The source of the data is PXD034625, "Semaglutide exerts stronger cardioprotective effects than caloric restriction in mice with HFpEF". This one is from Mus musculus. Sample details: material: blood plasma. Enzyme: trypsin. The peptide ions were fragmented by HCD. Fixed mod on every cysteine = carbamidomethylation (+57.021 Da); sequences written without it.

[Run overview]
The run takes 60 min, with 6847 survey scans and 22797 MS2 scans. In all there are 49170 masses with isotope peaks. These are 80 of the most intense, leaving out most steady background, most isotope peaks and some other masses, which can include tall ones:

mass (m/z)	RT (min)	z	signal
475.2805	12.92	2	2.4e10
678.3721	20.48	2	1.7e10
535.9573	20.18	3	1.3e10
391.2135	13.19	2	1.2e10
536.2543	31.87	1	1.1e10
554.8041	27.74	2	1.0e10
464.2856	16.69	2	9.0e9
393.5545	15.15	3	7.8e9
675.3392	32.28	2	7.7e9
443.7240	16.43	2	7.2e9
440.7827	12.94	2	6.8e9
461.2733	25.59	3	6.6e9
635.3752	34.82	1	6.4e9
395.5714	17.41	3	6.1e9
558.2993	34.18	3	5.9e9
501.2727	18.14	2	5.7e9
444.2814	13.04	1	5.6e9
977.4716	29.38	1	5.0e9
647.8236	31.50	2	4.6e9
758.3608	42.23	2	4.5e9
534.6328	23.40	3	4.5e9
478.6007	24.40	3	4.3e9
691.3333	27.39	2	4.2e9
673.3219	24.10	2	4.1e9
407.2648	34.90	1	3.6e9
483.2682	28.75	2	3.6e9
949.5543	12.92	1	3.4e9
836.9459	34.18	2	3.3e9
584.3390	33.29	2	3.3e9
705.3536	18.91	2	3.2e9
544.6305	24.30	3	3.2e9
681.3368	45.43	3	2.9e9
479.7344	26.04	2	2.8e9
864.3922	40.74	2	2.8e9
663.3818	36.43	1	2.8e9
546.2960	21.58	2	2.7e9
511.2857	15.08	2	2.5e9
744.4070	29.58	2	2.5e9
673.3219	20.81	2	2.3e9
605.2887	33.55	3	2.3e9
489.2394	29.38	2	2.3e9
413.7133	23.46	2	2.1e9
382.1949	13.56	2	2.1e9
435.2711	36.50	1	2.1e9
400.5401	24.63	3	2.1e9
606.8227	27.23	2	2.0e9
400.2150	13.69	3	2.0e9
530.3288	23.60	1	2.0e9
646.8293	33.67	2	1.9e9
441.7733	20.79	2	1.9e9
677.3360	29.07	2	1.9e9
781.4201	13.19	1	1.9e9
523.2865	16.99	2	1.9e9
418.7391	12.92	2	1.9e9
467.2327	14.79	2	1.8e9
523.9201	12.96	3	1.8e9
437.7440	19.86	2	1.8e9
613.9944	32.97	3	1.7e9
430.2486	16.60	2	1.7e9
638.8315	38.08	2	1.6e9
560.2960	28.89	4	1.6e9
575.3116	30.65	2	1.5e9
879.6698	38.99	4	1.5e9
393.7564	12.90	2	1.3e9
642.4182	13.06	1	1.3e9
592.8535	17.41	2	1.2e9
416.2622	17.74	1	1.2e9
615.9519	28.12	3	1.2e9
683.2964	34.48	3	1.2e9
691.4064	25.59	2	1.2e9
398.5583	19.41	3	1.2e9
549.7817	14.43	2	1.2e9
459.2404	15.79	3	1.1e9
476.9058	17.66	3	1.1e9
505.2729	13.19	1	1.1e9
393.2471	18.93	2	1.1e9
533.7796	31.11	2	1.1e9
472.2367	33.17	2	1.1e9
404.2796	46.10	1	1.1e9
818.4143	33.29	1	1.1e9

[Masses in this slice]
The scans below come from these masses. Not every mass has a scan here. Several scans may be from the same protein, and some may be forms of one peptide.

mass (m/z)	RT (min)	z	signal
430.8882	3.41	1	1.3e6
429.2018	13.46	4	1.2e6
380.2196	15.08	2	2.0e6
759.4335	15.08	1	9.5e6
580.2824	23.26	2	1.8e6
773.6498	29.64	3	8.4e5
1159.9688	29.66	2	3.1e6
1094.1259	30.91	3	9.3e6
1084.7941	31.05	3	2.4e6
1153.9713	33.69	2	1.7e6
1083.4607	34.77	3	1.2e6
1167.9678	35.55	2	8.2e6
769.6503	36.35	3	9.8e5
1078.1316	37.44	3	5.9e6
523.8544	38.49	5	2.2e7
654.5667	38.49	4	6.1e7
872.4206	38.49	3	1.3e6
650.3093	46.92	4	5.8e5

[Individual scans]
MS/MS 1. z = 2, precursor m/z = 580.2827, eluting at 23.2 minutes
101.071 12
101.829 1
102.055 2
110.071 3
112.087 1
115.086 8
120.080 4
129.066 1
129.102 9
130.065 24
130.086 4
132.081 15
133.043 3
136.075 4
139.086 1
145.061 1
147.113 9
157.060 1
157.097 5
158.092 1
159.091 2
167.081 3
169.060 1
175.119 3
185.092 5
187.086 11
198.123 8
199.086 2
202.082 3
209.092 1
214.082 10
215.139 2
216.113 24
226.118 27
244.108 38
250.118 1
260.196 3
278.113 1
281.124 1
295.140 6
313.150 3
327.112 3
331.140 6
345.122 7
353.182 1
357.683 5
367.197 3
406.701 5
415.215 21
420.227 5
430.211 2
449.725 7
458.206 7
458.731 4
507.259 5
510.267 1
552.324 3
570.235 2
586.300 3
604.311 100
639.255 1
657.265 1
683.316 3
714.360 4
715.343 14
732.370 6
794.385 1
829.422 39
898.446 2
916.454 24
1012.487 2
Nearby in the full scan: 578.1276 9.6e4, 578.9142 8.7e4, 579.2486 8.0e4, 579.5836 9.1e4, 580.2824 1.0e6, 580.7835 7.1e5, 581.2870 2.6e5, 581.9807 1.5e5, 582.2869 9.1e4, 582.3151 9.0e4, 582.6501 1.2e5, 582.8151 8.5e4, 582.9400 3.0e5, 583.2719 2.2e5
Interpretation: GWSPQPSCIK [very strong]
Ion assignments: 147.11 = y1, 260.20 = y2, 420.23 = y3, 507.26 = y4, 604.31 = y5, 732.37 = y6, 829.42 = y7, 415.22 = y7++, 916.45 = y8, 458.73 = y8++, 244.11 = b2, 331.14 = b3, 129.10 = y1-H2O, 130.09 = y1-NH3, 586.30 = y5-H2O, 714.36 = y6-H2O, 715.34 = y6-NH3, 357.68 = y6-H2O++, 406.70 = y7-NH3++, 898.45 = y8-H2O, 449.73 = y8-H2O++, 216.11 = a2, 157.10 = internal SP-CO, 167.08 = internal SP-H2O, 185.09 = internal SP, 198.12 = internal PQ-CO, 226.12 = internal PQ, 295.14 = internal SPQ-H2O, 313.15 = internal SPQ, 327.11 = internal PSC-H2O, 345.12 = internal PSC, 458.21 = internal PSCI, 570.24 = internal PQPSC, 683.32 = internal PQPSCI, 101.07 = imm Q, 133.04 = imm C(cam), 159.09 = imm W

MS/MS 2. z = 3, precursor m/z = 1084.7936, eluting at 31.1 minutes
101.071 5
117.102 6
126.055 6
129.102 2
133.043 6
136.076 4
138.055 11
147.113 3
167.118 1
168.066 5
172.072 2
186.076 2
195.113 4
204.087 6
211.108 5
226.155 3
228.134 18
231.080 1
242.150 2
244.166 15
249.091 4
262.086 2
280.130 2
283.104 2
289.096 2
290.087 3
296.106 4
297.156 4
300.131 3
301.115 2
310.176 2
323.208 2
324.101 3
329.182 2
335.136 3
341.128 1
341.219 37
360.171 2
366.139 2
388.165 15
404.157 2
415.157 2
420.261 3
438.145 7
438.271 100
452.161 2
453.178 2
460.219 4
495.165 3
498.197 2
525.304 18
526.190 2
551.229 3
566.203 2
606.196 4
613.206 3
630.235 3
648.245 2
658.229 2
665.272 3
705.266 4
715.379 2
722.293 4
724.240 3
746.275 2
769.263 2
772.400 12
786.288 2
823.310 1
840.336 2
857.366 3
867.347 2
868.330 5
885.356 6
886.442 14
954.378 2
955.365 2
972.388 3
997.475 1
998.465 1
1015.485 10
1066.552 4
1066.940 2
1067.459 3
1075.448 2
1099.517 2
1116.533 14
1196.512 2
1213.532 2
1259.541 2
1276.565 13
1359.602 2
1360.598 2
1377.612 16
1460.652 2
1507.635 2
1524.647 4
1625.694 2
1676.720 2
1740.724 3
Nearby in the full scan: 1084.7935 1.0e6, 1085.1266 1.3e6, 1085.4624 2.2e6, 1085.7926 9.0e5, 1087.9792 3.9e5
Interpretation: VQCYNGYSLQNGQDTM[Oxidation]TCTENGW[Trp->Kynurenin]SPPPK [strong]
Ion assignments: 147.11 = y1, 244.17 = y2, 341.22 = y3, 438.27 = y4, 525.30 = y5, 715.38 = y6, 772.40 = y7, 886.44 = y8, 1015.49 = y9, 1116.53 = y10, 1276.57 = y11, 1377.61 = y12, 1524.65 = y13, 1625.69 = y14, 1740.72 = y15, 228.13 = b2, 388.17 = b3, 551.23 = b4, 665.27 = b5, 722.29 = b6, 885.36 = b7, 972.39 = b8, 1213.53 = b10, 129.10 = y1-H2O, 226.16 = y2-H2O, 323.21 = y3-H2O, 420.26 = y4-H2O, 997.48 = y9-H2O, 998.47 = y9-NH3, 1259.54 = y11-NH3, 1359.60 = y12-H2O, 1460.65 = y13-CH4SO, 1676.72 = y15-CH4SO, 1075.45 = y19-H2O++, 211.11 = b2-NH3, 648.25 = b5-NH3, 705.27 = b6-NH3, 867.35 = b7-H2O, 868.33 = b7-NH3, 954.38 = b8-H2O, 955.37 = b8-NH3, 1067.46 = b9-H2O, 1196.51 = b10-NH3, 360.17 = a3, 857.37 = a7, 167.12 = internal PP-CO, 172.07 = internal NG, 195.11 = internal PP, 231.08 = internal TM[Oxidation]-H2O, 242.15 = internal LQ, 249.09 = internal TM[Oxidation], 262.09 = internal TC, 289.10 = internal QC, 296.11 = internal CY-CO, 300.13 = internal QNG, 301.12 = internal GQD, 324.10 = internal CY, 329.18 = internal SLQ, 335.14 = internal YNG, 415.16 = internal NGQD, 438.15 = internal CYN, 452.16 = internal QCY, 495.17 = internal CYNG, 498.20 = internal YNGY, 566.20 = internal QCYN, 101.07 = imm Q, 133.04 = imm C(cam), 136.08 = imm Y, 1360.60 = y12-H2O M+1

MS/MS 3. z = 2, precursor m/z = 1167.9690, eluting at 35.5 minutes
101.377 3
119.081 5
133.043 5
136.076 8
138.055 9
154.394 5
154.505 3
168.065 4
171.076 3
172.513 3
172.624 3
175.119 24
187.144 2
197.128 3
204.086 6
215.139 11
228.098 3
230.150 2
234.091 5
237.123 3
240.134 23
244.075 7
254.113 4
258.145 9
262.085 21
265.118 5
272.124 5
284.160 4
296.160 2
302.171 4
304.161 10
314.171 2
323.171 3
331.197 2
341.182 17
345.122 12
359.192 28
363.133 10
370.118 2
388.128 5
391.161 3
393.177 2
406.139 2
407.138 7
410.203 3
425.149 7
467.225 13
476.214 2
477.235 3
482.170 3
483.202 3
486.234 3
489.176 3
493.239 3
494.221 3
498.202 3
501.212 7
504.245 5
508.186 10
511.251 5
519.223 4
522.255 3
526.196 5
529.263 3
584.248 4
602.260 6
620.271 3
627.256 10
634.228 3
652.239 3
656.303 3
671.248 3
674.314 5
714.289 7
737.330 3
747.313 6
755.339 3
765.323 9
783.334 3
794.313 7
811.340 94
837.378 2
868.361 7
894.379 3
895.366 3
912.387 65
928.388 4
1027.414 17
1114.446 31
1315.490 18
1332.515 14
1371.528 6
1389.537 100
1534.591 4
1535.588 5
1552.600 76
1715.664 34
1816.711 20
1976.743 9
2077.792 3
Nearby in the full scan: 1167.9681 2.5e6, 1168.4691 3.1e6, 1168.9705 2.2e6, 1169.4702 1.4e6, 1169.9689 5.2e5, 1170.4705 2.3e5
Interpretation: GSITCTYYGW[Dioxidation]SDTPSCYER [strong]
Ion assignments: 175.12 = y1, 304.16 = y2, 467.23 = y3, 627.26 = y4, 714.29 = y5, 811.34 = y6, 912.39 = y7, 1027.41 = y8, 1114.45 = y9, 1332.52 = y10, 1389.54 = y11, 1552.60 = y12, 1715.66 = y13, 1816.71 = y14, 1976.74 = y15, 2077.79 = y16, 258.15 = b3, 359.19 = b4, 519.22 = b5, 620.27 = b6, 783.33 = b7, 794.31 = y6-NH3, 894.38 = y7-H2O, 895.37 = y7-NH3, 1315.49 = y10-NH3, 1371.53 = y11-H2O, 1534.59 = y12-H2O, 240.13 = b3-H2O, 341.18 = b4-H2O, 501.21 = b5-H2O, 602.26 = b6-H2O, 765.32 = b7-H2O, 928.39 = b8-H2O, 230.15 = a3, 331.20 = a4, 755.34 = a7, 187.14 = internal IT-CO, 197.13 = internal IT-H2O, 215.14 = internal IT, 234.09 = internal TC-CO, 237.12 = internal TY-CO, 244.08 = internal TC-H2O, 262.09 = internal TC, 265.12 = internal TY, 284.16 = internal SIT-H2O, 302.17 = internal SIT, 345.12 = internal PSC, 363.13 = internal TCT, 407.14 = internal CTY-H2O, 425.15 = internal CTY, 476.21 = internal ITCT, 508.19 = internal PSCY, 526.20 = internal TCTY, 133.04 = imm C(cam), 136.08 = imm Y, 1535.59 = y12-H2O M+1

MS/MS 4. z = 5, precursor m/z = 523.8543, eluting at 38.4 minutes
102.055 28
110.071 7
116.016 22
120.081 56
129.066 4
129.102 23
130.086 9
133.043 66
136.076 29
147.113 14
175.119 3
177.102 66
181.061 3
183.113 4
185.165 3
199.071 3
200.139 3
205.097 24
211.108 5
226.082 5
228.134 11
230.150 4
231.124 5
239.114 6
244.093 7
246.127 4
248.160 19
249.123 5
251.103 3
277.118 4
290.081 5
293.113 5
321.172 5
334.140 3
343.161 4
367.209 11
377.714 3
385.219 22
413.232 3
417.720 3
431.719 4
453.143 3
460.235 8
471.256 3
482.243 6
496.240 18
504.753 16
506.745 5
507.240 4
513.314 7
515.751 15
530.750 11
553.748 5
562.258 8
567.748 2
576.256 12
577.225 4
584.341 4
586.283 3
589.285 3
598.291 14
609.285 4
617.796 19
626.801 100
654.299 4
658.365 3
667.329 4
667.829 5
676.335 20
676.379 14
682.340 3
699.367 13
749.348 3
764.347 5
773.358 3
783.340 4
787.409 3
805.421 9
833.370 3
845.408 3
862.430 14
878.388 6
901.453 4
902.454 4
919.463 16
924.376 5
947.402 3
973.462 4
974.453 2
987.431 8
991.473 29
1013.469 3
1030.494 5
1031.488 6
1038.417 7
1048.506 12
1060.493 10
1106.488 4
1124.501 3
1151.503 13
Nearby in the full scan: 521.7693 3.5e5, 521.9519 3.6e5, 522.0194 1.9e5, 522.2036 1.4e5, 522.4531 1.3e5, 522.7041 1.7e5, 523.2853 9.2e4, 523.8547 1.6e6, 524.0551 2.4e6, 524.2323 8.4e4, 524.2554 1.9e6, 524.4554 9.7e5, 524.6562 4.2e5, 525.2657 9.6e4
Interpretation: LNDKLDYECLVGFENEYKHTK [very strong]
Ion assignments: 147.11 = y1, 248.16 = y2, 385.22 = y3, 513.31 = y4, 676.38 = y5, 805.42 = y6, 919.46 = y7, 460.24 = y7++, 1048.51 = y8, 598.29 = y9++, 626.80 = y10++, 676.34 = y11++, 228.13 = b2, 343.16 = b3, 471.26 = b4, 584.34 = b5, 699.37 = b6, 862.43 = b7, 431.72 = b7++, 991.47 = b8, 496.24 = b8++, 1151.50 = b9, 576.26 = b9++, 129.10 = y1-H2O, 130.09 = y1-NH3, 230.15 = y2-H2O, 367.21 = y3-H2O, 658.37 = y5-H2O, 787.41 = y6-H2O, 901.45 = y7-H2O, 1030.49 = y8-H2O, 1031.49 = y8-NH3, 515.75 = y8-H2O++, 589.29 = y9-H2O++, 617.80 = y10-H2O++, 667.33 = y11-H2O++, 211.11 = b2-NH3, 845.41 = b7-NH3, 973.46 = b8-H2O, 974.45 = b8-NH3, 567.75 = b9-NH3++, 200.14 = a2, 177.10 = internal GF-CO, 205.10 = internal GF, 226.08 = internal EN-H2O, 239.11 = internal HT, 244.09 = internal EN, 249.12 = internal FE-CO, 277.12 = internal FE, 290.08 = internal EC, 293.11 = internal YE, 334.14 = internal GFE, 453.14 = internal YEC, 102.06 = imm E, 110.07 = imm H, 120.08 = imm F, 133.04 = imm C(cam), 136.08 = imm Y, 667.83 = y11-H2O++ M+1, 902.45 = y7-H2O M+1

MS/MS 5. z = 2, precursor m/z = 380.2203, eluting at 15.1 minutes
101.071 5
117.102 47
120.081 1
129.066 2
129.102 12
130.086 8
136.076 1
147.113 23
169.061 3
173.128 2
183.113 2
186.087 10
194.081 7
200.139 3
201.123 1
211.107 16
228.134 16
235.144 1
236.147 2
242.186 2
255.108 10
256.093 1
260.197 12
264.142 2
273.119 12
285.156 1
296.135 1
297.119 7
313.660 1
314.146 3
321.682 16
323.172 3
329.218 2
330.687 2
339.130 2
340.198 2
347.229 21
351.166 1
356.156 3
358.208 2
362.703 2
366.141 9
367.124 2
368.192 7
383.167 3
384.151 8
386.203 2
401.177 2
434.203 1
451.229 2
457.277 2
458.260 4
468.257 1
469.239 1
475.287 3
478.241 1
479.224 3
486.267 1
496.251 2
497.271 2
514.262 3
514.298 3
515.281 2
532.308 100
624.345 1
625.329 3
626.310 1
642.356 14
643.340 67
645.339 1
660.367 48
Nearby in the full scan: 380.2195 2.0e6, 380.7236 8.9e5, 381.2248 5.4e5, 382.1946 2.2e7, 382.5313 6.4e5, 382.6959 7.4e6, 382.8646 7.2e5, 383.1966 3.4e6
Interpretation: VQGQSLK [very strong]
Ion assignments: 147.11 = y1, 260.20 = y2, 347.23 = y3, 475.29 = y4, 532.31 = y5, 660.37 = y6, 330.69 = y6++, 228.13 = b2, 285.16 = b3, 129.10 = y1-H2O, 130.09 = y1-NH3, 242.19 = y2-H2O, 329.22 = y3-H2O, 457.28 = y4-H2O, 458.26 = y4-NH3, 514.30 = y5-H2O, 515.28 = y5-NH3, 642.36 = y6-H2O, 643.34 = y6-NH3, 321.68 = y6-H2O++, 211.11 = b2-NH3, 200.14 = a2, 173.13 = internal SL-CO, 183.11 = internal SL-H2O, 186.09 = internal QG, 201.12 = internal SL, 255.11 = internal GQS-H2O, 273.12 = internal GQS, 314.15 = internal QGQ, 386.20 = internal GQSL, 401.18 = internal QGQS, 101.07 = imm Q

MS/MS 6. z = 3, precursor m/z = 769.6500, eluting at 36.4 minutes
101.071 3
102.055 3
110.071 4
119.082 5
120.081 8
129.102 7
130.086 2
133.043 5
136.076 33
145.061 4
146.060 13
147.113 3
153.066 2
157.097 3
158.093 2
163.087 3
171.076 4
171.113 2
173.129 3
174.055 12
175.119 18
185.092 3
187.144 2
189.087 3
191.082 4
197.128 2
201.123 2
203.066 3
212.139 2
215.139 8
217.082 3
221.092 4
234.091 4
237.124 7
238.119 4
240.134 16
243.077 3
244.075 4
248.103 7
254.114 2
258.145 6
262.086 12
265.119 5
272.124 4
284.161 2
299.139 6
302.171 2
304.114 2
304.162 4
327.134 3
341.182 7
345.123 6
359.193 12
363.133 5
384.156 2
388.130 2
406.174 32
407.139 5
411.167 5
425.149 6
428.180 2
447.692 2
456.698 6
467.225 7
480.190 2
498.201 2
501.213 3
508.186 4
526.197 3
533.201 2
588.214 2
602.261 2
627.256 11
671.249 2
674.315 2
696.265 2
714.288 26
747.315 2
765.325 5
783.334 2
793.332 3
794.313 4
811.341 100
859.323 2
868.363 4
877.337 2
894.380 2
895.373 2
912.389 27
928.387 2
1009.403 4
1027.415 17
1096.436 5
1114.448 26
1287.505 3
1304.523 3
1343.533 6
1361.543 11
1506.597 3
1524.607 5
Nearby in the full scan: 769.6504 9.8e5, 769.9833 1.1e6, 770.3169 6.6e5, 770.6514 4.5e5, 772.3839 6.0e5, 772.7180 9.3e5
Relative to scan 3, this peptide measures about 28.00 Da lighter. Shared peaks include scan 3's y2, y3, y4, y5, y6, y7, y8 and y9. Shifted by that mass: that scan's y10 to 1304.52, y11 to 1361.54, y12 to 1524.61.
Interpretation: GSITCTYYGW[Trp->Kynurenin]SDTPSCYER [strong]
Ion assignments: 175.12 = y1, 304.16 = y2, 467.23 = y3, 627.26 = y4, 714.29 = y5, 811.34 = y6, 406.17 = y6++, 912.39 = y7, 456.70 = y7++, 1027.42 = y8, 1114.45 = y9, 1304.52 = y10, 1361.54 = y11, 1524.61 = y12, 145.06 = b2, 258.15 = b3, 359.19 = b4, 783.33 = b7, 158.09 = y1-NH3, 793.33 = y6-H2O, 794.31 = y6-NH3, 894.38 = y7-H2O, 447.69 = y7-H2O++, 1009.40 = y8-H2O, 1096.44 = y9-H2O, 1287.51 = y10-NH3, 1343.53 = y11-H2O, 1506.60 = y12-H2O, 240.13 = b3-H2O, 341.18 = b4-H2O, 501.21 = b5-H2O, 602.26 = b6-H2O, 765.33 = b7-H2O, 928.39 = b8-H2O, 157.10 = internal PS-CO, 173.13 = internal SI-CO, 185.09 = internal PS, 187.14 = internal IT-CO, 189.09 = internal DT-CO, 197.13 = internal IT-H2O, 201.12 = internal SI, 203.07 = internal SD, 215.14 = internal IT, 217.08 = internal DT, 221.09 = internal YG, 234.09 = internal TC-CO, 237.12 = internal TY-CO, 244.08 = internal TC-H2O, 248.10 = internal GW[Trp->Kynurenin], 262.09 = internal TC, 265.12 = internal TY, 284.16 = internal SIT-H2O, 299.14 = internal YY-CO, 302.17 = internal SIT, 304.11 = internal SDT, 327.13 = internal YY, 345.12 = internal PSC, 363.13 = internal TCT, 384.16 = internal YYG, 407.14 = internal CTY-H2O, 411.17 = internal YGW[Trp->Kynurenin], 425.15 = internal CTY, 428.18 = internal TYY, 498.20 = internal YGW[Trp->Kynurenin]S, 508.19 = internal PSCY, 526.20 = internal TCTY, 588.21 = internal CTYY, 102.06 = imm E, 133.04 = imm C(cam), 136.08 = imm Y

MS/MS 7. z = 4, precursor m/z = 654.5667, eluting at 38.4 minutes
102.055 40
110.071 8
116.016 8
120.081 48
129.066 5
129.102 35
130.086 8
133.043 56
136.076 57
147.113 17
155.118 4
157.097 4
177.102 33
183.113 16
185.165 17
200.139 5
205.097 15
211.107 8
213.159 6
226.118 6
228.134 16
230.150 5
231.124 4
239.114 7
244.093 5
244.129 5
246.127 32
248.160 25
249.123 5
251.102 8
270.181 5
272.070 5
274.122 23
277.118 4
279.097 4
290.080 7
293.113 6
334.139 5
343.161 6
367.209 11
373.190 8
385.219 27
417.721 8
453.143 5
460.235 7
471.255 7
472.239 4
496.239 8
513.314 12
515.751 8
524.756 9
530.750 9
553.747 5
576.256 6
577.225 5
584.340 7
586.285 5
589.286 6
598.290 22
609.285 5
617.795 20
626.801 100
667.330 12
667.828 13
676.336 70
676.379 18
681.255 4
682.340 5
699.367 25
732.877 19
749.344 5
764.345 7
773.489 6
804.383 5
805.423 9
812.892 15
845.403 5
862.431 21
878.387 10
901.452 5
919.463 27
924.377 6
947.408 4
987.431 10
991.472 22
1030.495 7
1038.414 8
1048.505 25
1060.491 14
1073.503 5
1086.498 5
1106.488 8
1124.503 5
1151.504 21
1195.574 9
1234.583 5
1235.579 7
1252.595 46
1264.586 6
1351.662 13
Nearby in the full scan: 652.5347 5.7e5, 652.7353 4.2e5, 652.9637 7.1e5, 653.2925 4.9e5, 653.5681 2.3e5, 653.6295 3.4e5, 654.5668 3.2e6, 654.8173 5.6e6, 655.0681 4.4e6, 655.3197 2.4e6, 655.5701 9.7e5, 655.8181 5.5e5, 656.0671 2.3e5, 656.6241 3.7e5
The same neutral mass as scan 4, in a different charge state and at about the same time. Shared peaks include that scan's y5, y6, y7, y7++, y8, y9++, y10++ and y11++.
Interpretation: LNDKLDYECLVGFENEYKHTK [very strong]
Ion assignments: 147.11 = y1, 248.16 = y2, 385.22 = y3, 513.31 = y4, 676.38 = y5, 805.42 = y6, 919.46 = y7, 460.24 = y7++, 1048.51 = y8, 524.76 = y8++, 1195.57 = y9, 598.29 = y9++, 1252.60 = y10, 626.80 = y10++, 1351.66 = y11, 676.34 = y11++, 732.88 = y12++, 812.89 = y13++, 228.13 = b2, 343.16 = b3, 471.26 = b4, 584.34 = b5, 699.37 = b6, 862.43 = b7, 991.47 = b8, 496.24 = b8++, 1151.50 = b9, 576.26 = b9++, 1264.59 = b10, 129.10 = y1-H2O, 130.09 = y1-NH3, 230.15 = y2-H2O, 367.21 = y3-H2O, 901.45 = y7-H2O, 1030.50 = y8-H2O, 515.75 = y8-H2O++, 589.29 = y9-H2O++, 1234.58 = y10-H2O, 1235.58 = y10-NH3, 617.80 = y10-H2O++, 667.33 = y11-H2O++, 667.83 = y11-NH3++, 804.38 = y13-NH3++, 211.11 = b2-NH3, 845.40 = b7-NH3, 200.14 = a2, 157.10 = internal VG, 177.10 = internal GF-CO, 185.17 = internal LV-CO, 205.10 = internal GF, 213.16 = internal LV, 239.11 = internal HT, 244.09 = internal EN, 244.13 = internal DK, 246.13 = internal CL-CO, 249.12 = internal FE-CO, 251.10 = internal DY-CO, 270.18 = internal LVG, 272.07 = internal EC-H2O, 274.12 = internal CL, 277.12 = internal FE, 279.10 = internal DY, 290.08 = internal EC, 293.11 = internal YE, 334.14 = internal GFE, 373.19 = internal CLV, 453.14 = internal YEC, 472.24 = internal DKLD, 102.06 = imm E, 110.07 = imm H, 120.08 = imm F, 133.04 = imm C(cam), 136.08 = imm Y

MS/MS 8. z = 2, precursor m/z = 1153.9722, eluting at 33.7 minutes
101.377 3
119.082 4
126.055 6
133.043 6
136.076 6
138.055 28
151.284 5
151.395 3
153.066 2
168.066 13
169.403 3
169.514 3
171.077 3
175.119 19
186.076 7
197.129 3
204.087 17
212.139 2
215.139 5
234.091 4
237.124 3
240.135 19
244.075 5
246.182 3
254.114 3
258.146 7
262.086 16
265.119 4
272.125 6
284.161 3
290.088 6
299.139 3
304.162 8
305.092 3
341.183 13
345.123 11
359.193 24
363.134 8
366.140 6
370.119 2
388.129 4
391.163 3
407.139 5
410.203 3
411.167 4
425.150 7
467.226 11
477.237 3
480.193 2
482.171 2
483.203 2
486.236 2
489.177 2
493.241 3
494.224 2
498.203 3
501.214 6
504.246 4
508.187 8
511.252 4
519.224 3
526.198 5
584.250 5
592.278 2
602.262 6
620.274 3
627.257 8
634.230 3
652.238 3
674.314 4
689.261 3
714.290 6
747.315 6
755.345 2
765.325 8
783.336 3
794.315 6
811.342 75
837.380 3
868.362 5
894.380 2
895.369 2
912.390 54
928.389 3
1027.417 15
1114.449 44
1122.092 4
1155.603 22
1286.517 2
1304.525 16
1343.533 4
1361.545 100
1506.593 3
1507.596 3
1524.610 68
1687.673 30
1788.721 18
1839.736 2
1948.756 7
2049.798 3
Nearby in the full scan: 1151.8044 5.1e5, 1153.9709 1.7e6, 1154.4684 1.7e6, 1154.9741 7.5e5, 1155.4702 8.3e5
Same neutral mass as scan 6, in a different charge state, but 3 min earlier. Shared peaks include that scan's y5, y6, y7, y8, y9, y10, y11 and y12.
Interpretation: GSITCTYYGW[Trp->Kynurenin]SDTPSCYER [strong]
Ion assignments: 175.12 = y1, 304.16 = y2, 467.23 = y3, 627.26 = y4, 714.29 = y5, 811.34 = y6, 912.39 = y7, 1027.42 = y8, 1114.45 = y9, 1304.53 = y10, 1361.55 = y11, 1524.61 = y12, 1687.67 = y13, 1788.72 = y14, 1948.76 = y15, 2049.80 = y16, 258.15 = b3, 359.19 = b4, 519.22 = b5, 620.27 = b6, 783.34 = b7, 794.32 = y6-NH3, 894.38 = y7-H2O, 895.37 = y7-NH3, 1286.52 = y10-H2O, 1343.53 = y11-H2O, 1506.59 = y12-H2O, 1507.60 = y12-NH3, 240.14 = b3-H2O, 341.18 = b4-H2O, 501.21 = b5-H2O, 602.26 = b6-H2O, 765.33 = b7-H2O, 928.39 = b8-H2O, 592.28 = a6, 755.35 = a7, 197.13 = internal IT-H2O, 215.14 = internal IT, 234.09 = internal TC-CO, 237.12 = internal TY-CO, 244.08 = internal TC-H2O, 262.09 = internal TC, 265.12 = internal TY, 345.12 = internal PSC, 363.13 = internal TCT, 407.14 = internal CTY-H2O, 411.17 = internal YGW[Trp->Kynurenin], 425.15 = internal CTY, 498.20 = internal YGW[Trp->Kynurenin]S, 508.19 = internal PSCY, 526.20 = internal TCTY, 133.04 = imm C(cam), 136.08 = imm Y

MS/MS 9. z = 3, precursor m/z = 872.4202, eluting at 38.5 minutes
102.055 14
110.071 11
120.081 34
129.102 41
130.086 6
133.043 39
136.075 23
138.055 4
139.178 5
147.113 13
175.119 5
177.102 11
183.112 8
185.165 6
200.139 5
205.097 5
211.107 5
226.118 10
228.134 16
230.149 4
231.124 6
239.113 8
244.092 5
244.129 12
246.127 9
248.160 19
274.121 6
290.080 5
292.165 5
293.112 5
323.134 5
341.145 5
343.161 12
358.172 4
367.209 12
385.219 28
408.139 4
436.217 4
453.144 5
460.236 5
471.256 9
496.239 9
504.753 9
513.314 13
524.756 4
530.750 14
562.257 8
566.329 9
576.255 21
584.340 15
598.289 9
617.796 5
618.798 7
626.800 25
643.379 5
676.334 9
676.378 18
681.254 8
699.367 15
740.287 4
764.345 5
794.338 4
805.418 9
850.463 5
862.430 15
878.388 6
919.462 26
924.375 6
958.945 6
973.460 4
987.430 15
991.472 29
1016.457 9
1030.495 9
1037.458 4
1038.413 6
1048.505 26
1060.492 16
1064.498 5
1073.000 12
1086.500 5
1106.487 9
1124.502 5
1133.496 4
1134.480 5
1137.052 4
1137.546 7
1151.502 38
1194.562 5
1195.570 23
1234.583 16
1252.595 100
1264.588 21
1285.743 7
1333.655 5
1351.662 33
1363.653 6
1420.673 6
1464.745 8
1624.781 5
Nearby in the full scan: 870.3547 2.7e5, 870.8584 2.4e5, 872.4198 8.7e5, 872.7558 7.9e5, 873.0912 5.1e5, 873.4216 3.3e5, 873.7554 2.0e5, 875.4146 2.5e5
The same neutral mass as scan 7, at another charge and at about the same time. Recurring here: scan 7's y8, y8++, y9, y9++, y10, y10++, y11 and y11++.
Interpretation: LNDKLDYECLVGFENEYKHTK [very strong]
Ion assignments: 147.11 = y1, 248.16 = y2, 385.22 = y3, 513.31 = y4, 676.38 = y5, 805.42 = y6, 919.46 = y7, 460.24 = y7++, 1048.51 = y8, 524.76 = y8++, 1195.57 = y9, 598.29 = y9++, 1252.60 = y10, 626.80 = y10++, 1351.66 = y11, 676.33 = y11++, 1464.75 = y12, 1624.78 = y13, 958.95 = y15++, 1016.46 = y16++, 1073.00 = y17++, 1137.05 = y18++, 1194.56 = y19++, 228.13 = b2, 343.16 = b3, 471.26 = b4, 584.34 = b5, 699.37 = b6, 862.43 = b7, 991.47 = b8, 496.24 = b8++, 1151.50 = b9, 576.26 = b9++, 1264.59 = b10, 1363.65 = b11, 1420.67 = b12, 129.10 = y1-H2O, 130.09 = y1-NH3, 230.15 = y2-H2O, 367.21 = y3-H2O, 1030.50 = y8-H2O, 1234.58 = y10-H2O, 617.80 = y10-H2O++, 1333.66 = y11-H2O, 211.11 = b2-NH3, 566.33 = b5-H2O, 973.46 = b8-H2O, 1133.50 = b9-H2O, 1134.48 = b9-NH3, 200.14 = a2, 177.10 = internal GF-CO, 205.10 = internal GF, 239.11 = internal HT, 244.09 = internal EN, 244.13 = internal DK, 246.13 = internal CL-CO, 274.12 = internal CL, 290.08 = internal EC, 292.17 = internal YK, 293.11 = internal YE, 358.17 = internal NDK, 408.14 = internal DYE, 453.14 = internal YEC, 102.06 = imm E, 110.07 = imm H, 120.08 = imm F, 133.04 = imm C(cam), 136.08 = imm Y, 1137.55 = y18++ M+1

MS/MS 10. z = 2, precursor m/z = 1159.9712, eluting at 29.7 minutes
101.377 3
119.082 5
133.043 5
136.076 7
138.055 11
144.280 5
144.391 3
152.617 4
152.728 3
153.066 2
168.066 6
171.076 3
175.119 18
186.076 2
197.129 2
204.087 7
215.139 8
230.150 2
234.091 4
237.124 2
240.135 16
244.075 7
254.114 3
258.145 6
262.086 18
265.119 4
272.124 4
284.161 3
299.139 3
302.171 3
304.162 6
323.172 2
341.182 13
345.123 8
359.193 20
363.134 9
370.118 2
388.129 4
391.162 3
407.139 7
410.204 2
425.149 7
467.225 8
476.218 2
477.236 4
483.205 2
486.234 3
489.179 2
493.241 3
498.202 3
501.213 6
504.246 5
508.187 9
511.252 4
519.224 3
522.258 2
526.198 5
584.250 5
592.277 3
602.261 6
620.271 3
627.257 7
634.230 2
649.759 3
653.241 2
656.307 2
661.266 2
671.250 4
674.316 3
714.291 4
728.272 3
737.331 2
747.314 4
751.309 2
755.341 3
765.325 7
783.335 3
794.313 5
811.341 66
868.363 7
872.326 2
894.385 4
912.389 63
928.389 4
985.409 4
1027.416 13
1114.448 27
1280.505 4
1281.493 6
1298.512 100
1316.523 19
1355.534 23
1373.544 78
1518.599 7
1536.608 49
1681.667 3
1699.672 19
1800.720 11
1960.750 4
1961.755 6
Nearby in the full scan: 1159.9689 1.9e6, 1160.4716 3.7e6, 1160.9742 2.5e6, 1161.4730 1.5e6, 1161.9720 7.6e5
Compared with scan 8, the neutral mass is about 12.00 Da heavier. The peaks in common include that scan's y2, y3, y4, y5, y6, y7, y8 and y9. Shifted by that mass: scan 8's y10 to 1316.52, y11 to 1373.54, y12 to 1536.61, y13 to 1699.67, y14 to 1800.72.
Interpretation: GSITCTYYGW[Oxidation]SDTPSCYER [strong]
Ion assignments: 175.12 = y1, 304.16 = y2, 467.23 = y3, 627.26 = y4, 714.29 = y5, 811.34 = y6, 912.39 = y7, 1027.42 = y8, 1114.45 = y9, 1316.52 = y10, 1373.54 = y11, 1536.61 = y12, 1699.67 = y13, 1800.72 = y14, 1960.75 = y15, 258.15 = b3, 359.19 = b4, 519.22 = b5, 620.27 = b6, 783.34 = b7, 794.31 = y6-NH3, 894.39 = y7-H2O, 1298.51 = y10-H2O, 649.76 = y10-H2O++, 1355.53 = y11-H2O, 1518.60 = y12-H2O, 1681.67 = y13-H2O, 240.14 = b3-H2O, 341.18 = b4-H2O, 501.21 = b5-H2O, 602.26 = b6-H2O, 765.33 = b7-H2O, 928.39 = b8-H2O, 985.41 = b9-H2O, 230.15 = a3, 592.28 = a6, 755.34 = a7, 197.13 = internal IT-H2O, 215.14 = internal IT, 234.09 = internal TC-CO, 237.12 = internal TY-CO, 244.08 = internal TC-H2O, 262.09 = internal TC, 265.12 = internal TY, 284.16 = internal SIT-H2O, 302.17 = internal SIT, 345.12 = internal PSC, 363.13 = internal TCT, 407.14 = internal CTY-H2O, 425.15 = internal CTY, 476.22 = internal ITCT, 508.19 = internal PSCY, 526.20 = internal TCTY, 133.04 = imm C(cam), 136.08 = imm Y, 1961.76 = y15 M+1

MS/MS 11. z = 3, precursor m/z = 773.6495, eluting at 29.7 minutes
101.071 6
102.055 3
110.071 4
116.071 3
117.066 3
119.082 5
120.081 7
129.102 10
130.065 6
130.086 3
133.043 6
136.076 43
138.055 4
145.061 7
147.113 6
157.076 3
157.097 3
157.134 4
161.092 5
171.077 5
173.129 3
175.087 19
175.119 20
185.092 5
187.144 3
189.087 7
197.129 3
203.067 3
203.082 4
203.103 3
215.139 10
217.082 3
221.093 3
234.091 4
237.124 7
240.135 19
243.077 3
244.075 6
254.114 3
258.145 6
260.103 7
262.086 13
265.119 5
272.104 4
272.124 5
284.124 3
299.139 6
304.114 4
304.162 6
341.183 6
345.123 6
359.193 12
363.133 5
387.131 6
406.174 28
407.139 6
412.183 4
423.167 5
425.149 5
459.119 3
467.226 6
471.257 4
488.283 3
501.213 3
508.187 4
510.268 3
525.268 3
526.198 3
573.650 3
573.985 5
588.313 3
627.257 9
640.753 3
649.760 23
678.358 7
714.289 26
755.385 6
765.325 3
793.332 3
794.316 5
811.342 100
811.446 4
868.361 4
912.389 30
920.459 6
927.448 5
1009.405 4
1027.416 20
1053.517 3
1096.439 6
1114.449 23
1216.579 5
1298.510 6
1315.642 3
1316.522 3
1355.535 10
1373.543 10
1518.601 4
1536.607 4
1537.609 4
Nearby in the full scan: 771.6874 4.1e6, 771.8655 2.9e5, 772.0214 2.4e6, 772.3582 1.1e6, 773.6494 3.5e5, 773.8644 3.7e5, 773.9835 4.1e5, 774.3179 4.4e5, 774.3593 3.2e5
The same neutral mass as scan 10, in a different charge state and at about the same time. The peaks in common include scan 10's y5, y6, y7, y8, y9, y10, y11 and y12.
Interpretation: GSITCTYYGW[Oxidation]SDTPSCYER [strong]
Ion assignments: 175.12 = y1, 304.16 = y2, 467.23 = y3, 627.26 = y4, 714.29 = y5, 811.34 = y6, 406.17 = y6++, 912.39 = y7, 1027.42 = y8, 1114.45 = y9, 1316.52 = y10, 1373.54 = y11, 1536.61 = y12, 145.06 = b2, 258.15 = b3, 359.19 = b4, 793.33 = y6-H2O, 794.32 = y6-NH3, 1009.41 = y8-H2O, 1096.44 = y9-H2O, 1298.51 = y10-H2O, 649.76 = y10-H2O++, 1355.54 = y11-H2O, 1518.60 = y12-H2O, 240.14 = b3-H2O, 341.18 = b4-H2O, 501.21 = b5-H2O, 765.33 = b7-H2O, 117.07 = a2, 157.10 = internal PS-CO, 185.09 = internal PS, 187.14 = internal IT-CO, 189.09 = internal DT-CO, 197.13 = internal IT-H2O, 203.07 = internal SD, 215.14 = internal IT, 217.08 = internal DT, 221.09 = internal YG, 234.09 = internal TC-CO, 237.12 = internal TY-CO, 244.08 = internal TC-H2O, 260.10 = internal GW[Oxidation], 262.09 = internal TC, 265.12 = internal TY, 304.11 = internal SDT, 345.12 = internal PSC, 363.13 = internal TCT, 407.14 = internal CTY-H2O, 423.17 = internal YGW[Oxidation], 425.15 = internal CTY, 508.19 = internal PSCY, 526.20 = internal TCTY, 102.06 = imm E, 133.04 = imm C(cam), 136.08 = imm Y, 1537.61 = y12 M+1

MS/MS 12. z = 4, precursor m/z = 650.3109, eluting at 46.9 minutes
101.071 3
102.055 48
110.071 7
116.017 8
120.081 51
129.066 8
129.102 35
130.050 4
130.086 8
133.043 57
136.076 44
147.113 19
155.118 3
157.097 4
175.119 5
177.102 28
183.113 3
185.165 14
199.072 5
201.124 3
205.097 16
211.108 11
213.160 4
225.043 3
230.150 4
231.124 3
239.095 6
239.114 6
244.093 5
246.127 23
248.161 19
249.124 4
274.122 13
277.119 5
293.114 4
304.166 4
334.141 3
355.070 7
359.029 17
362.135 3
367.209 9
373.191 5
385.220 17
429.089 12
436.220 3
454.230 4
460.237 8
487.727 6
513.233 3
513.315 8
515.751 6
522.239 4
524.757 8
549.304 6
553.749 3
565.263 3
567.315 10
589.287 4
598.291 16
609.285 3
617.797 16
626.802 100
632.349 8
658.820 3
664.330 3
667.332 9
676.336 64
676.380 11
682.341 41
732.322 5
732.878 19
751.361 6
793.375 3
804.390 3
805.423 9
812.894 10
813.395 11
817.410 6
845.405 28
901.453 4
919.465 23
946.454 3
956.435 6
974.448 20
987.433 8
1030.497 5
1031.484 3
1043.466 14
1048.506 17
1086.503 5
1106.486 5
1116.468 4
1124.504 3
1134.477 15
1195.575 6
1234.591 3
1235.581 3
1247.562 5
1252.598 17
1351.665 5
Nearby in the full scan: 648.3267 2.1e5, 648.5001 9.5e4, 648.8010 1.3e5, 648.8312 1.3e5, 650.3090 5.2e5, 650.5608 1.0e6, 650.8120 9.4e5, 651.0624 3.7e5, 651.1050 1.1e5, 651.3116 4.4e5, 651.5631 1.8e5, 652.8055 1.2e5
Compared with scan 4, this peptide measures about 17.02 Da lighter. Recurring here: scan 4's y5, y6, y7, y7++, y8, y9++, y10++ and y11++. Shifted by that mass: that scan's b2 to 211.11, b4 to 454.23, b5 to 567.32, b6 to 682.34, b7 to 845.41.
Interpretation: LN[Ammonia-loss]DKLDYECLVGFENEYKHTK [moderate]
Ion assignments: 147.11 = y1, 248.16 = y2, 385.22 = y3, 513.32 = y4, 676.38 = y5, 805.42 = y6, 919.47 = y7, 460.24 = y7++, 1048.51 = y8, 524.76 = y8++, 1195.58 = y9, 598.29 = y9++, 1252.60 = y10, 626.80 = y10++, 1351.67 = y11, 676.34 = y11++, 732.88 = y12++, 812.89 = y13++, 211.11 = b2, 454.23 = b4, 567.32 = b5, 682.34 = b6, 845.41 = b7, 974.45 = b8, 487.73 = b8++, 1134.48 = b9, 1247.56 = b10, 1043.47 = b17++, 129.10 = y1-H2O, 130.09 = y1-NH3, 230.15 = y2-H2O, 367.21 = y3-H2O, 901.45 = y7-H2O, 1030.50 = y8-H2O, 1031.48 = y8-NH3, 515.75 = y8-H2O++, 589.29 = y9-H2O++, 1234.59 = y10-H2O, 1235.58 = y10-NH3, 617.80 = y10-H2O++, 667.33 = y11-H2O++, 436.22 = b4-H2O, 549.30 = b5-H2O, 664.33 = b6-H2O, 956.44 = b8-H2O, 1116.47 = b9-H2O, 183.11 = a2, 817.41 = a7, 946.45 = a8, 1106.49 = a9, 157.10 = internal VG, 177.10 = internal GF-CO, 185.17 = internal LV-CO, 205.10 = internal GF, 213.16 = internal LV, 239.11 = internal HT, 244.09 = internal EN, 246.13 = internal CL-CO, 249.12 = internal FE-CO, 274.12 = internal CL, 277.12 = internal FE, 293.11 = internal YE, 304.17 = internal VGF, 334.14 = internal GFE, 373.19 = internal CLV, 102.06 = imm E, 110.07 = imm H, 120.08 = imm F, 133.04 = imm C(cam), 136.08 = imm Y, 813.40 = y13++ M+1

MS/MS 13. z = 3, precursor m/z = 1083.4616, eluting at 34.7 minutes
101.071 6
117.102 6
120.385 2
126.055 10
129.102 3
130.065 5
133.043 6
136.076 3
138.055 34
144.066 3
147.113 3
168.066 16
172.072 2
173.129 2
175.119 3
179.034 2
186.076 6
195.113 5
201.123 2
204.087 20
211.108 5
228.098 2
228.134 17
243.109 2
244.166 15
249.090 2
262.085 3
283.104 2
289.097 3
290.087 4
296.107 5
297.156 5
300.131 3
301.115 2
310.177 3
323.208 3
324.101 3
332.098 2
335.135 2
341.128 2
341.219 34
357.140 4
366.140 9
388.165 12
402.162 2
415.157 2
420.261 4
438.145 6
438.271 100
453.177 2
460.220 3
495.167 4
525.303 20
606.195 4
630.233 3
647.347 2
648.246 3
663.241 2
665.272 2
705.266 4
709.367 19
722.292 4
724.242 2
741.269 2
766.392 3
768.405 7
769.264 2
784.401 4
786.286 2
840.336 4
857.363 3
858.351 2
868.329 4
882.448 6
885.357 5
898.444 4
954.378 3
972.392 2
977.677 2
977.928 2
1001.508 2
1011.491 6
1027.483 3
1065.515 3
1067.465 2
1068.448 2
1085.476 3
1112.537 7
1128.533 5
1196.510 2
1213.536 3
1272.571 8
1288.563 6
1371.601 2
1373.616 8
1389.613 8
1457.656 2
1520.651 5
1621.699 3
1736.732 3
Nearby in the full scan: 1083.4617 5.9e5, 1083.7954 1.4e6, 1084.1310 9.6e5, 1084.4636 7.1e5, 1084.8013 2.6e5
Compared with scan 2, this peptide measures about 4.00 Da lighter. Recurring here: that scan's b7, b8, b10, y1, y2, y3, y4 and y5. Shifted by that mass: that scan's y7 to 768.41, y8 to 882.45, y9 to 1011.49, y10 to 1112.54, y11 to 1272.57.
Interpretation: VQCYNGYSLQNGQDTM[Oxidation]TCTENGWSPPPK [strong]
Ion assignments: 147.11 = y1, 244.17 = y2, 341.22 = y3, 438.27 = y4, 525.30 = y5, 768.41 = y7, 882.45 = y8, 1011.49 = y9, 1112.54 = y10, 1272.57 = y11, 1373.62 = y12, 1520.65 = y13, 1621.70 = y14, 1736.73 = y15, 228.13 = b2, 388.17 = b3, 665.27 = b5, 722.29 = b6, 885.36 = b7, 972.39 = b8, 1085.48 = b9, 1213.54 = b10, 129.10 = y1-H2O, 323.21 = y3-H2O, 420.26 = y4-H2O, 211.11 = b2-NH3, 648.25 = b5-NH3, 705.27 = b6-NH3, 868.33 = b7-NH3, 954.38 = b8-H2O, 1067.47 = b9-H2O, 1068.45 = b9-NH3, 1196.51 = b10-NH3, 857.36 = a7, 172.07 = internal NG, 173.13 = internal SL-CO, 195.11 = internal PP, 201.12 = internal SL, 243.11 = internal QN, 249.09 = internal TM[Oxidation], 262.09 = internal TC, 289.10 = internal QC, 296.11 = internal CY-CO, 300.13 = internal QNG, 301.12 = internal GQD, 324.10 = internal CY, 335.14 = internal YNG, 402.16 = internal GQDT, 415.16 = internal NGQD, 438.15 = internal CYN, 495.17 = internal CYNG, 101.07 = imm Q, 133.04 = imm C(cam), 136.08 = imm Y

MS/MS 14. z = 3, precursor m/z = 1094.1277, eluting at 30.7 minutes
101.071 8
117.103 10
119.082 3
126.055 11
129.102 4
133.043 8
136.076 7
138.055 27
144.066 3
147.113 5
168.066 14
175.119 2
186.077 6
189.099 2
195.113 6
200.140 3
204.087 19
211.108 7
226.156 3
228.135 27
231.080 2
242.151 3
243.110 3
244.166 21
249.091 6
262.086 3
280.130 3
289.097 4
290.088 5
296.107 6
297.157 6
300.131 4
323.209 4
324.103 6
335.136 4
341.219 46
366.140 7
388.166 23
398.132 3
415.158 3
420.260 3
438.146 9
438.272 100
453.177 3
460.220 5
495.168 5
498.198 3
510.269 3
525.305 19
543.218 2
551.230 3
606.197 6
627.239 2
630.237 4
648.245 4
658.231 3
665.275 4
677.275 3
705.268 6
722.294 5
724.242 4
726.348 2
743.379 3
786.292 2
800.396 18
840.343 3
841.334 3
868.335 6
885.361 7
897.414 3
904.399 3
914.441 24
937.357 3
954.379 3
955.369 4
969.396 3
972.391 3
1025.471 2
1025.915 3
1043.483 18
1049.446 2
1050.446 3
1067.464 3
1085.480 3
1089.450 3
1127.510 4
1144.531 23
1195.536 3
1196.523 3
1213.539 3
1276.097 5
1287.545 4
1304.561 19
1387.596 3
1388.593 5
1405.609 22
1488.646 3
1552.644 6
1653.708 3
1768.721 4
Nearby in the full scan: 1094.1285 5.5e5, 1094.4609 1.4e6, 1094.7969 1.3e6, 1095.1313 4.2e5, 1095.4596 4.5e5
Relative to scan 13, this peptide measures about 32.00 Da heavier. Shared peaks include scan 13's b8, b9, b10, y1, y2, y3, y4 and y5. Shifted by that mass: scan 13's y7 to 800.40, y8 to 914.44, y9 to 1043.48, y10 to 1144.53, y11 to 1304.56.
Interpretation: VQCYNGYSLQNGQDTM[Oxidation]TCTENGW[Dioxidation]SPPPK [strong]
Ion assignments: 147.11 = y1, 244.17 = y2, 341.22 = y3, 438.27 = y4, 525.31 = y5, 743.38 = y6, 800.40 = y7, 914.44 = y8, 1043.48 = y9, 1144.53 = y10, 1304.56 = y11, 1405.61 = y12, 1552.64 = y13, 1653.71 = y14, 1768.72 = y15, 228.14 = b2, 388.17 = b3, 551.23 = b4, 665.28 = b5, 722.29 = b6, 885.36 = b7, 972.39 = b8, 1085.48 = b9, 1213.54 = b10, 129.10 = y1-H2O, 226.16 = y2-H2O, 323.21 = y3-H2O, 420.26 = y4-H2O, 726.35 = y6-NH3, 897.41 = y8-NH3, 1025.47 = y9-H2O, 1127.51 = y10-NH3, 1287.55 = y11-NH3, 1387.60 = y12-H2O, 1388.59 = y12-NH3, 1488.65 = y13-CH4SO, 1025.92 = y18-NH3++, 1089.45 = y19-H2O++, 211.11 = b2-NH3, 648.25 = b5-NH3, 705.27 = b6-NH3, 868.34 = b7-NH3, 954.38 = b8-H2O, 955.37 = b8-NH3, 1067.46 = b9-H2O, 200.14 = a2, 195.11 = internal PP, 231.08 = internal TM[Oxidation]-H2O, 242.15 = internal LQ, 243.11 = internal QN, 249.09 = internal TM[Oxidation], 262.09 = internal TC, 289.10 = internal QC, 296.11 = internal CY-CO, 300.13 = internal QNG, 324.10 = internal CY, 335.14 = internal YNG, 415.16 = internal NGQD, 438.15 = internal CYN, 495.17 = internal CYNG, 498.20 = internal YNGY, 101.07 = imm Q, 133.04 = imm C(cam), 136.08 = imm Y

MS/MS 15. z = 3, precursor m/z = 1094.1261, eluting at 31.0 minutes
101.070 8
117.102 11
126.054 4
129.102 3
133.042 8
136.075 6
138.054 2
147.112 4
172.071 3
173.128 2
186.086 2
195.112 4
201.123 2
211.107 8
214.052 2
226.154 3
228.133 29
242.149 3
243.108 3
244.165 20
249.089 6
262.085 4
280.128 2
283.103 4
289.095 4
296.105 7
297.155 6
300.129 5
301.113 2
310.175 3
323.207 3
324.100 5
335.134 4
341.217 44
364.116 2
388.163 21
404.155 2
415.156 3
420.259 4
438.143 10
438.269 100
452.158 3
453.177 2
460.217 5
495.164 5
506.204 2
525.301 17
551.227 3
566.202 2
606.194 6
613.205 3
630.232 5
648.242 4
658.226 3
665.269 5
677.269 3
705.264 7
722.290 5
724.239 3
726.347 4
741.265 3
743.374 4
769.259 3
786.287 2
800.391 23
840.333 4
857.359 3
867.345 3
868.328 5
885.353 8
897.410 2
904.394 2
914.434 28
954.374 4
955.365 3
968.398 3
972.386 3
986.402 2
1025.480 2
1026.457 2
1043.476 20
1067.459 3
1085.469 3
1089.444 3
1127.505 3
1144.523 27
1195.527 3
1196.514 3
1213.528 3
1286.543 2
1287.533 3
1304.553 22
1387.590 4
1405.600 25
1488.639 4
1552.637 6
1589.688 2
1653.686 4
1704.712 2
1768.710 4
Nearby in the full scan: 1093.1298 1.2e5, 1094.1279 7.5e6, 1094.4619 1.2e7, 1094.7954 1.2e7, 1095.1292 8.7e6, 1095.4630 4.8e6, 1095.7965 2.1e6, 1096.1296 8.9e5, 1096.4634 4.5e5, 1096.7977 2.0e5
The same precursor as scan 14 and at about the same time. Shared peaks include scan 14's y8, y9, y10, y11, y12, y13, y14 and y15.
Interpretation: VQCYNGYSLQNGQDTM[Oxidation]TCTENGW[Dioxidation]SPPPK [strong]
Ion assignments: 147.11 = y1, 244.17 = y2, 341.22 = y3, 438.27 = y4, 525.30 = y5, 743.37 = y6, 800.39 = y7, 914.43 = y8, 1043.48 = y9, 1144.52 = y10, 1304.55 = y11, 1405.60 = y12, 1552.64 = y13, 1653.69 = y14, 1768.71 = y15, 228.13 = b2, 388.16 = b3, 551.23 = b4, 665.27 = b5, 722.29 = b6, 885.35 = b7, 972.39 = b8, 1085.47 = b9, 1213.53 = b10, 129.10 = y1-H2O, 226.15 = y2-H2O, 323.21 = y3-H2O, 420.26 = y4-H2O, 726.35 = y6-NH3, 897.41 = y8-NH3, 1026.46 = y9-NH3, 1127.51 = y10-NH3, 1286.54 = y11-H2O, 1287.53 = y11-NH3, 1387.59 = y12-H2O, 1488.64 = y13-CH4SO, 1589.69 = y14-CH4SO, 1704.71 = y15-CH4SO, 968.40 = y17-H2O++, 1089.44 = y19-H2O++, 211.11 = b2-NH3, 648.24 = b5-NH3, 705.26 = b6-NH3, 867.35 = b7-H2O, 868.33 = b7-NH3, 954.37 = b8-H2O, 955.37 = b8-NH3, 1067.46 = b9-H2O, 1195.53 = b10-H2O, 857.36 = a7, 172.07 = internal NG, 173.13 = internal SL-CO, 186.09 = internal GQ, 195.11 = internal PP, 201.12 = internal SL, 242.15 = internal LQ, 243.11 = internal QN, 249.09 = internal TM[Oxidation], 262.09 = internal TC, 289.10 = internal QC, 296.11 = internal CY-CO, 300.13 = internal QNG, 301.11 = internal GQD, 324.10 = internal CY, 335.13 = internal YNG, 364.12 = internal DTM[Oxidation], 415.16 = internal NGQD, 438.14 = internal CYN, 452.16 = internal QCY, 495.16 = internal CYNG, 566.20 = internal QCYN, 101.07 = imm Q, 133.04 = imm C(cam), 136.08 = imm Y

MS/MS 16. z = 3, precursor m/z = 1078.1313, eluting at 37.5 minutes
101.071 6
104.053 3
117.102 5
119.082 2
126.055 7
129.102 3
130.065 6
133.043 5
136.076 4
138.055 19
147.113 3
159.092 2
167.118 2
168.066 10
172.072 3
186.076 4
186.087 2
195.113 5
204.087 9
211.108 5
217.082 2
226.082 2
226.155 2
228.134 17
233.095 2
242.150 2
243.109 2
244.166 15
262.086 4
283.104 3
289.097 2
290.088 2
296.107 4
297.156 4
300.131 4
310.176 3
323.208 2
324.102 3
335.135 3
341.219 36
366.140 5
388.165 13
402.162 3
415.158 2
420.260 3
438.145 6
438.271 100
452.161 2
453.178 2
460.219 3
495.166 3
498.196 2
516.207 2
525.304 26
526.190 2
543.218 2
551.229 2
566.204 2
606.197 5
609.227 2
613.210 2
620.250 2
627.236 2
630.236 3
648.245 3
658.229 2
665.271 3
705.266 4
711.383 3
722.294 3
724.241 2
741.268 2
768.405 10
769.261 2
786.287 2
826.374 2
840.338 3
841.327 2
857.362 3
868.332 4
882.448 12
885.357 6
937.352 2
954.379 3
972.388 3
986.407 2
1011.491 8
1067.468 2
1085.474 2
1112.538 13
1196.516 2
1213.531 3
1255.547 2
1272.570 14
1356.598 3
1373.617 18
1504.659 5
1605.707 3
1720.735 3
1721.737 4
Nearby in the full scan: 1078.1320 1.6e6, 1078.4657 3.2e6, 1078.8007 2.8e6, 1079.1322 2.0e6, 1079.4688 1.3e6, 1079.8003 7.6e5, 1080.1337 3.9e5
Relative to scan 13, the neutral mass is about 15.99 Da lighter. Recurring here: scan 13's y4, y5, y7, y8, y9, y10, y11 and y12. Moved by the same mass: scan 13's y13 to 1504.66, y14 to 1605.71, y15 to 1720.74.
Interpretation: VQCYNGYSLQNGQDTMTCTENGWSPPPK [very strong]
Ion assignments: 147.11 = y1, 244.17 = y2, 341.22 = y3, 438.27 = y4, 525.30 = y5, 711.38 = y6, 768.41 = y7, 882.45 = y8, 1011.49 = y9, 1112.54 = y10, 1272.57 = y11, 1373.62 = y12, 1504.66 = y13, 1605.71 = y14, 1720.74 = y15, 228.13 = b2, 388.17 = b3, 551.23 = b4, 665.27 = b5, 722.29 = b6, 885.36 = b7, 972.39 = b8, 1085.47 = b9, 1213.53 = b10, 129.10 = y1-H2O, 226.16 = y2-H2O, 323.21 = y3-H2O, 420.26 = y4-H2O, 1255.55 = y11-NH3, 1356.60 = y12-NH3, 211.11 = b2-NH3, 648.25 = b5-NH3, 705.27 = b6-NH3, 868.33 = b7-NH3, 954.38 = b8-H2O, 1067.47 = b9-H2O, 1196.52 = b10-NH3, 857.36 = a7, 167.12 = internal PP-CO, 172.07 = internal NG, 186.09 = internal GQ, 195.11 = internal PP, 217.08 = internal DT, 233.10 = internal TM, 242.15 = internal LQ, 243.11 = internal QN, 262.09 = internal TC, 289.10 = internal QC, 296.11 = internal CY-CO, 300.13 = internal QNG, 324.10 = internal CY, 335.14 = internal YNG, 402.16 = internal GQDT, 415.16 = internal NGQD, 438.15 = internal CYN, 452.16 = internal QCY, 495.17 = internal CYNG, 498.20 = internal YNGY, 566.20 = internal QCYN, 101.07 = imm Q, 104.05 = imm M, 133.04 = imm C(cam), 136.08 = imm Y, 159.09 = imm W, 1721.74 = y15 M+1

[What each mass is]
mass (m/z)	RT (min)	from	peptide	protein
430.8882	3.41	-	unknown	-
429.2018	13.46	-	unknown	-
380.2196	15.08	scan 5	VQGQSLK	Cfh
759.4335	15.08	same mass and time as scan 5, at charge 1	VQGQSLK	Cfh
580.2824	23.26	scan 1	GWSPQPSCIK	Cfh
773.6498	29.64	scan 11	GSITCTYYGW[Oxidation]SDTPSCYER	Cfh
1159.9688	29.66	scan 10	GSITCTYYGW[Oxidation]SDTPSCYER	Cfh
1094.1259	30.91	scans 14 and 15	VQCYNGYSLQNGQDTM[Oxidation]TCTENGW[Dioxidation]SPPPK	Cfh
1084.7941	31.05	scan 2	VQCYNGYSLQNGQDTM[Oxidation]TCTENGW[Trp->Kynurenin]SPPPK	Cfh
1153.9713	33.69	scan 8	GSITCTYYGW[Trp->Kynurenin]SDTPSCYER	Cfh
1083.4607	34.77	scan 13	VQCYNGYSLQNGQDTM[Oxidation]TCTENGWSPPPK	Cfh
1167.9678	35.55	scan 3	GSITCTYYGW[Dioxidation]SDTPSCYER	Cfh
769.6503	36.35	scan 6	GSITCTYYGW[Trp->Kynurenin]SDTPSCYER	Cfh
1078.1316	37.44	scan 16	VQCYNGYSLQNGQDTMTCTENGWSPPPK	Cfh
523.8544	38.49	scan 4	LNDKLDYECLVGFENEYKHTK	Cfh
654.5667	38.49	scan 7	LNDKLDYECLVGFENEYKHTK	Cfh
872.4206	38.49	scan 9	LNDKLDYECLVGFENEYKHTK	Cfh
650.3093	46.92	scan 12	LN[Ammonia-loss]DKLDYECLVGFENEYKHTK (uncertain)	Cfh, if the peptide is right

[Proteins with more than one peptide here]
- Scans 1, 2, 3, 4, 5, 6, 7, 8, 9, 10, 11, 13, 14, 15 and 16: 5 peptides of Complement factor H (Cfh, P06909). These scans cover residues 407-441, 498-507 and 528-567 of its 1234 residues. Scan 12 may belong here too.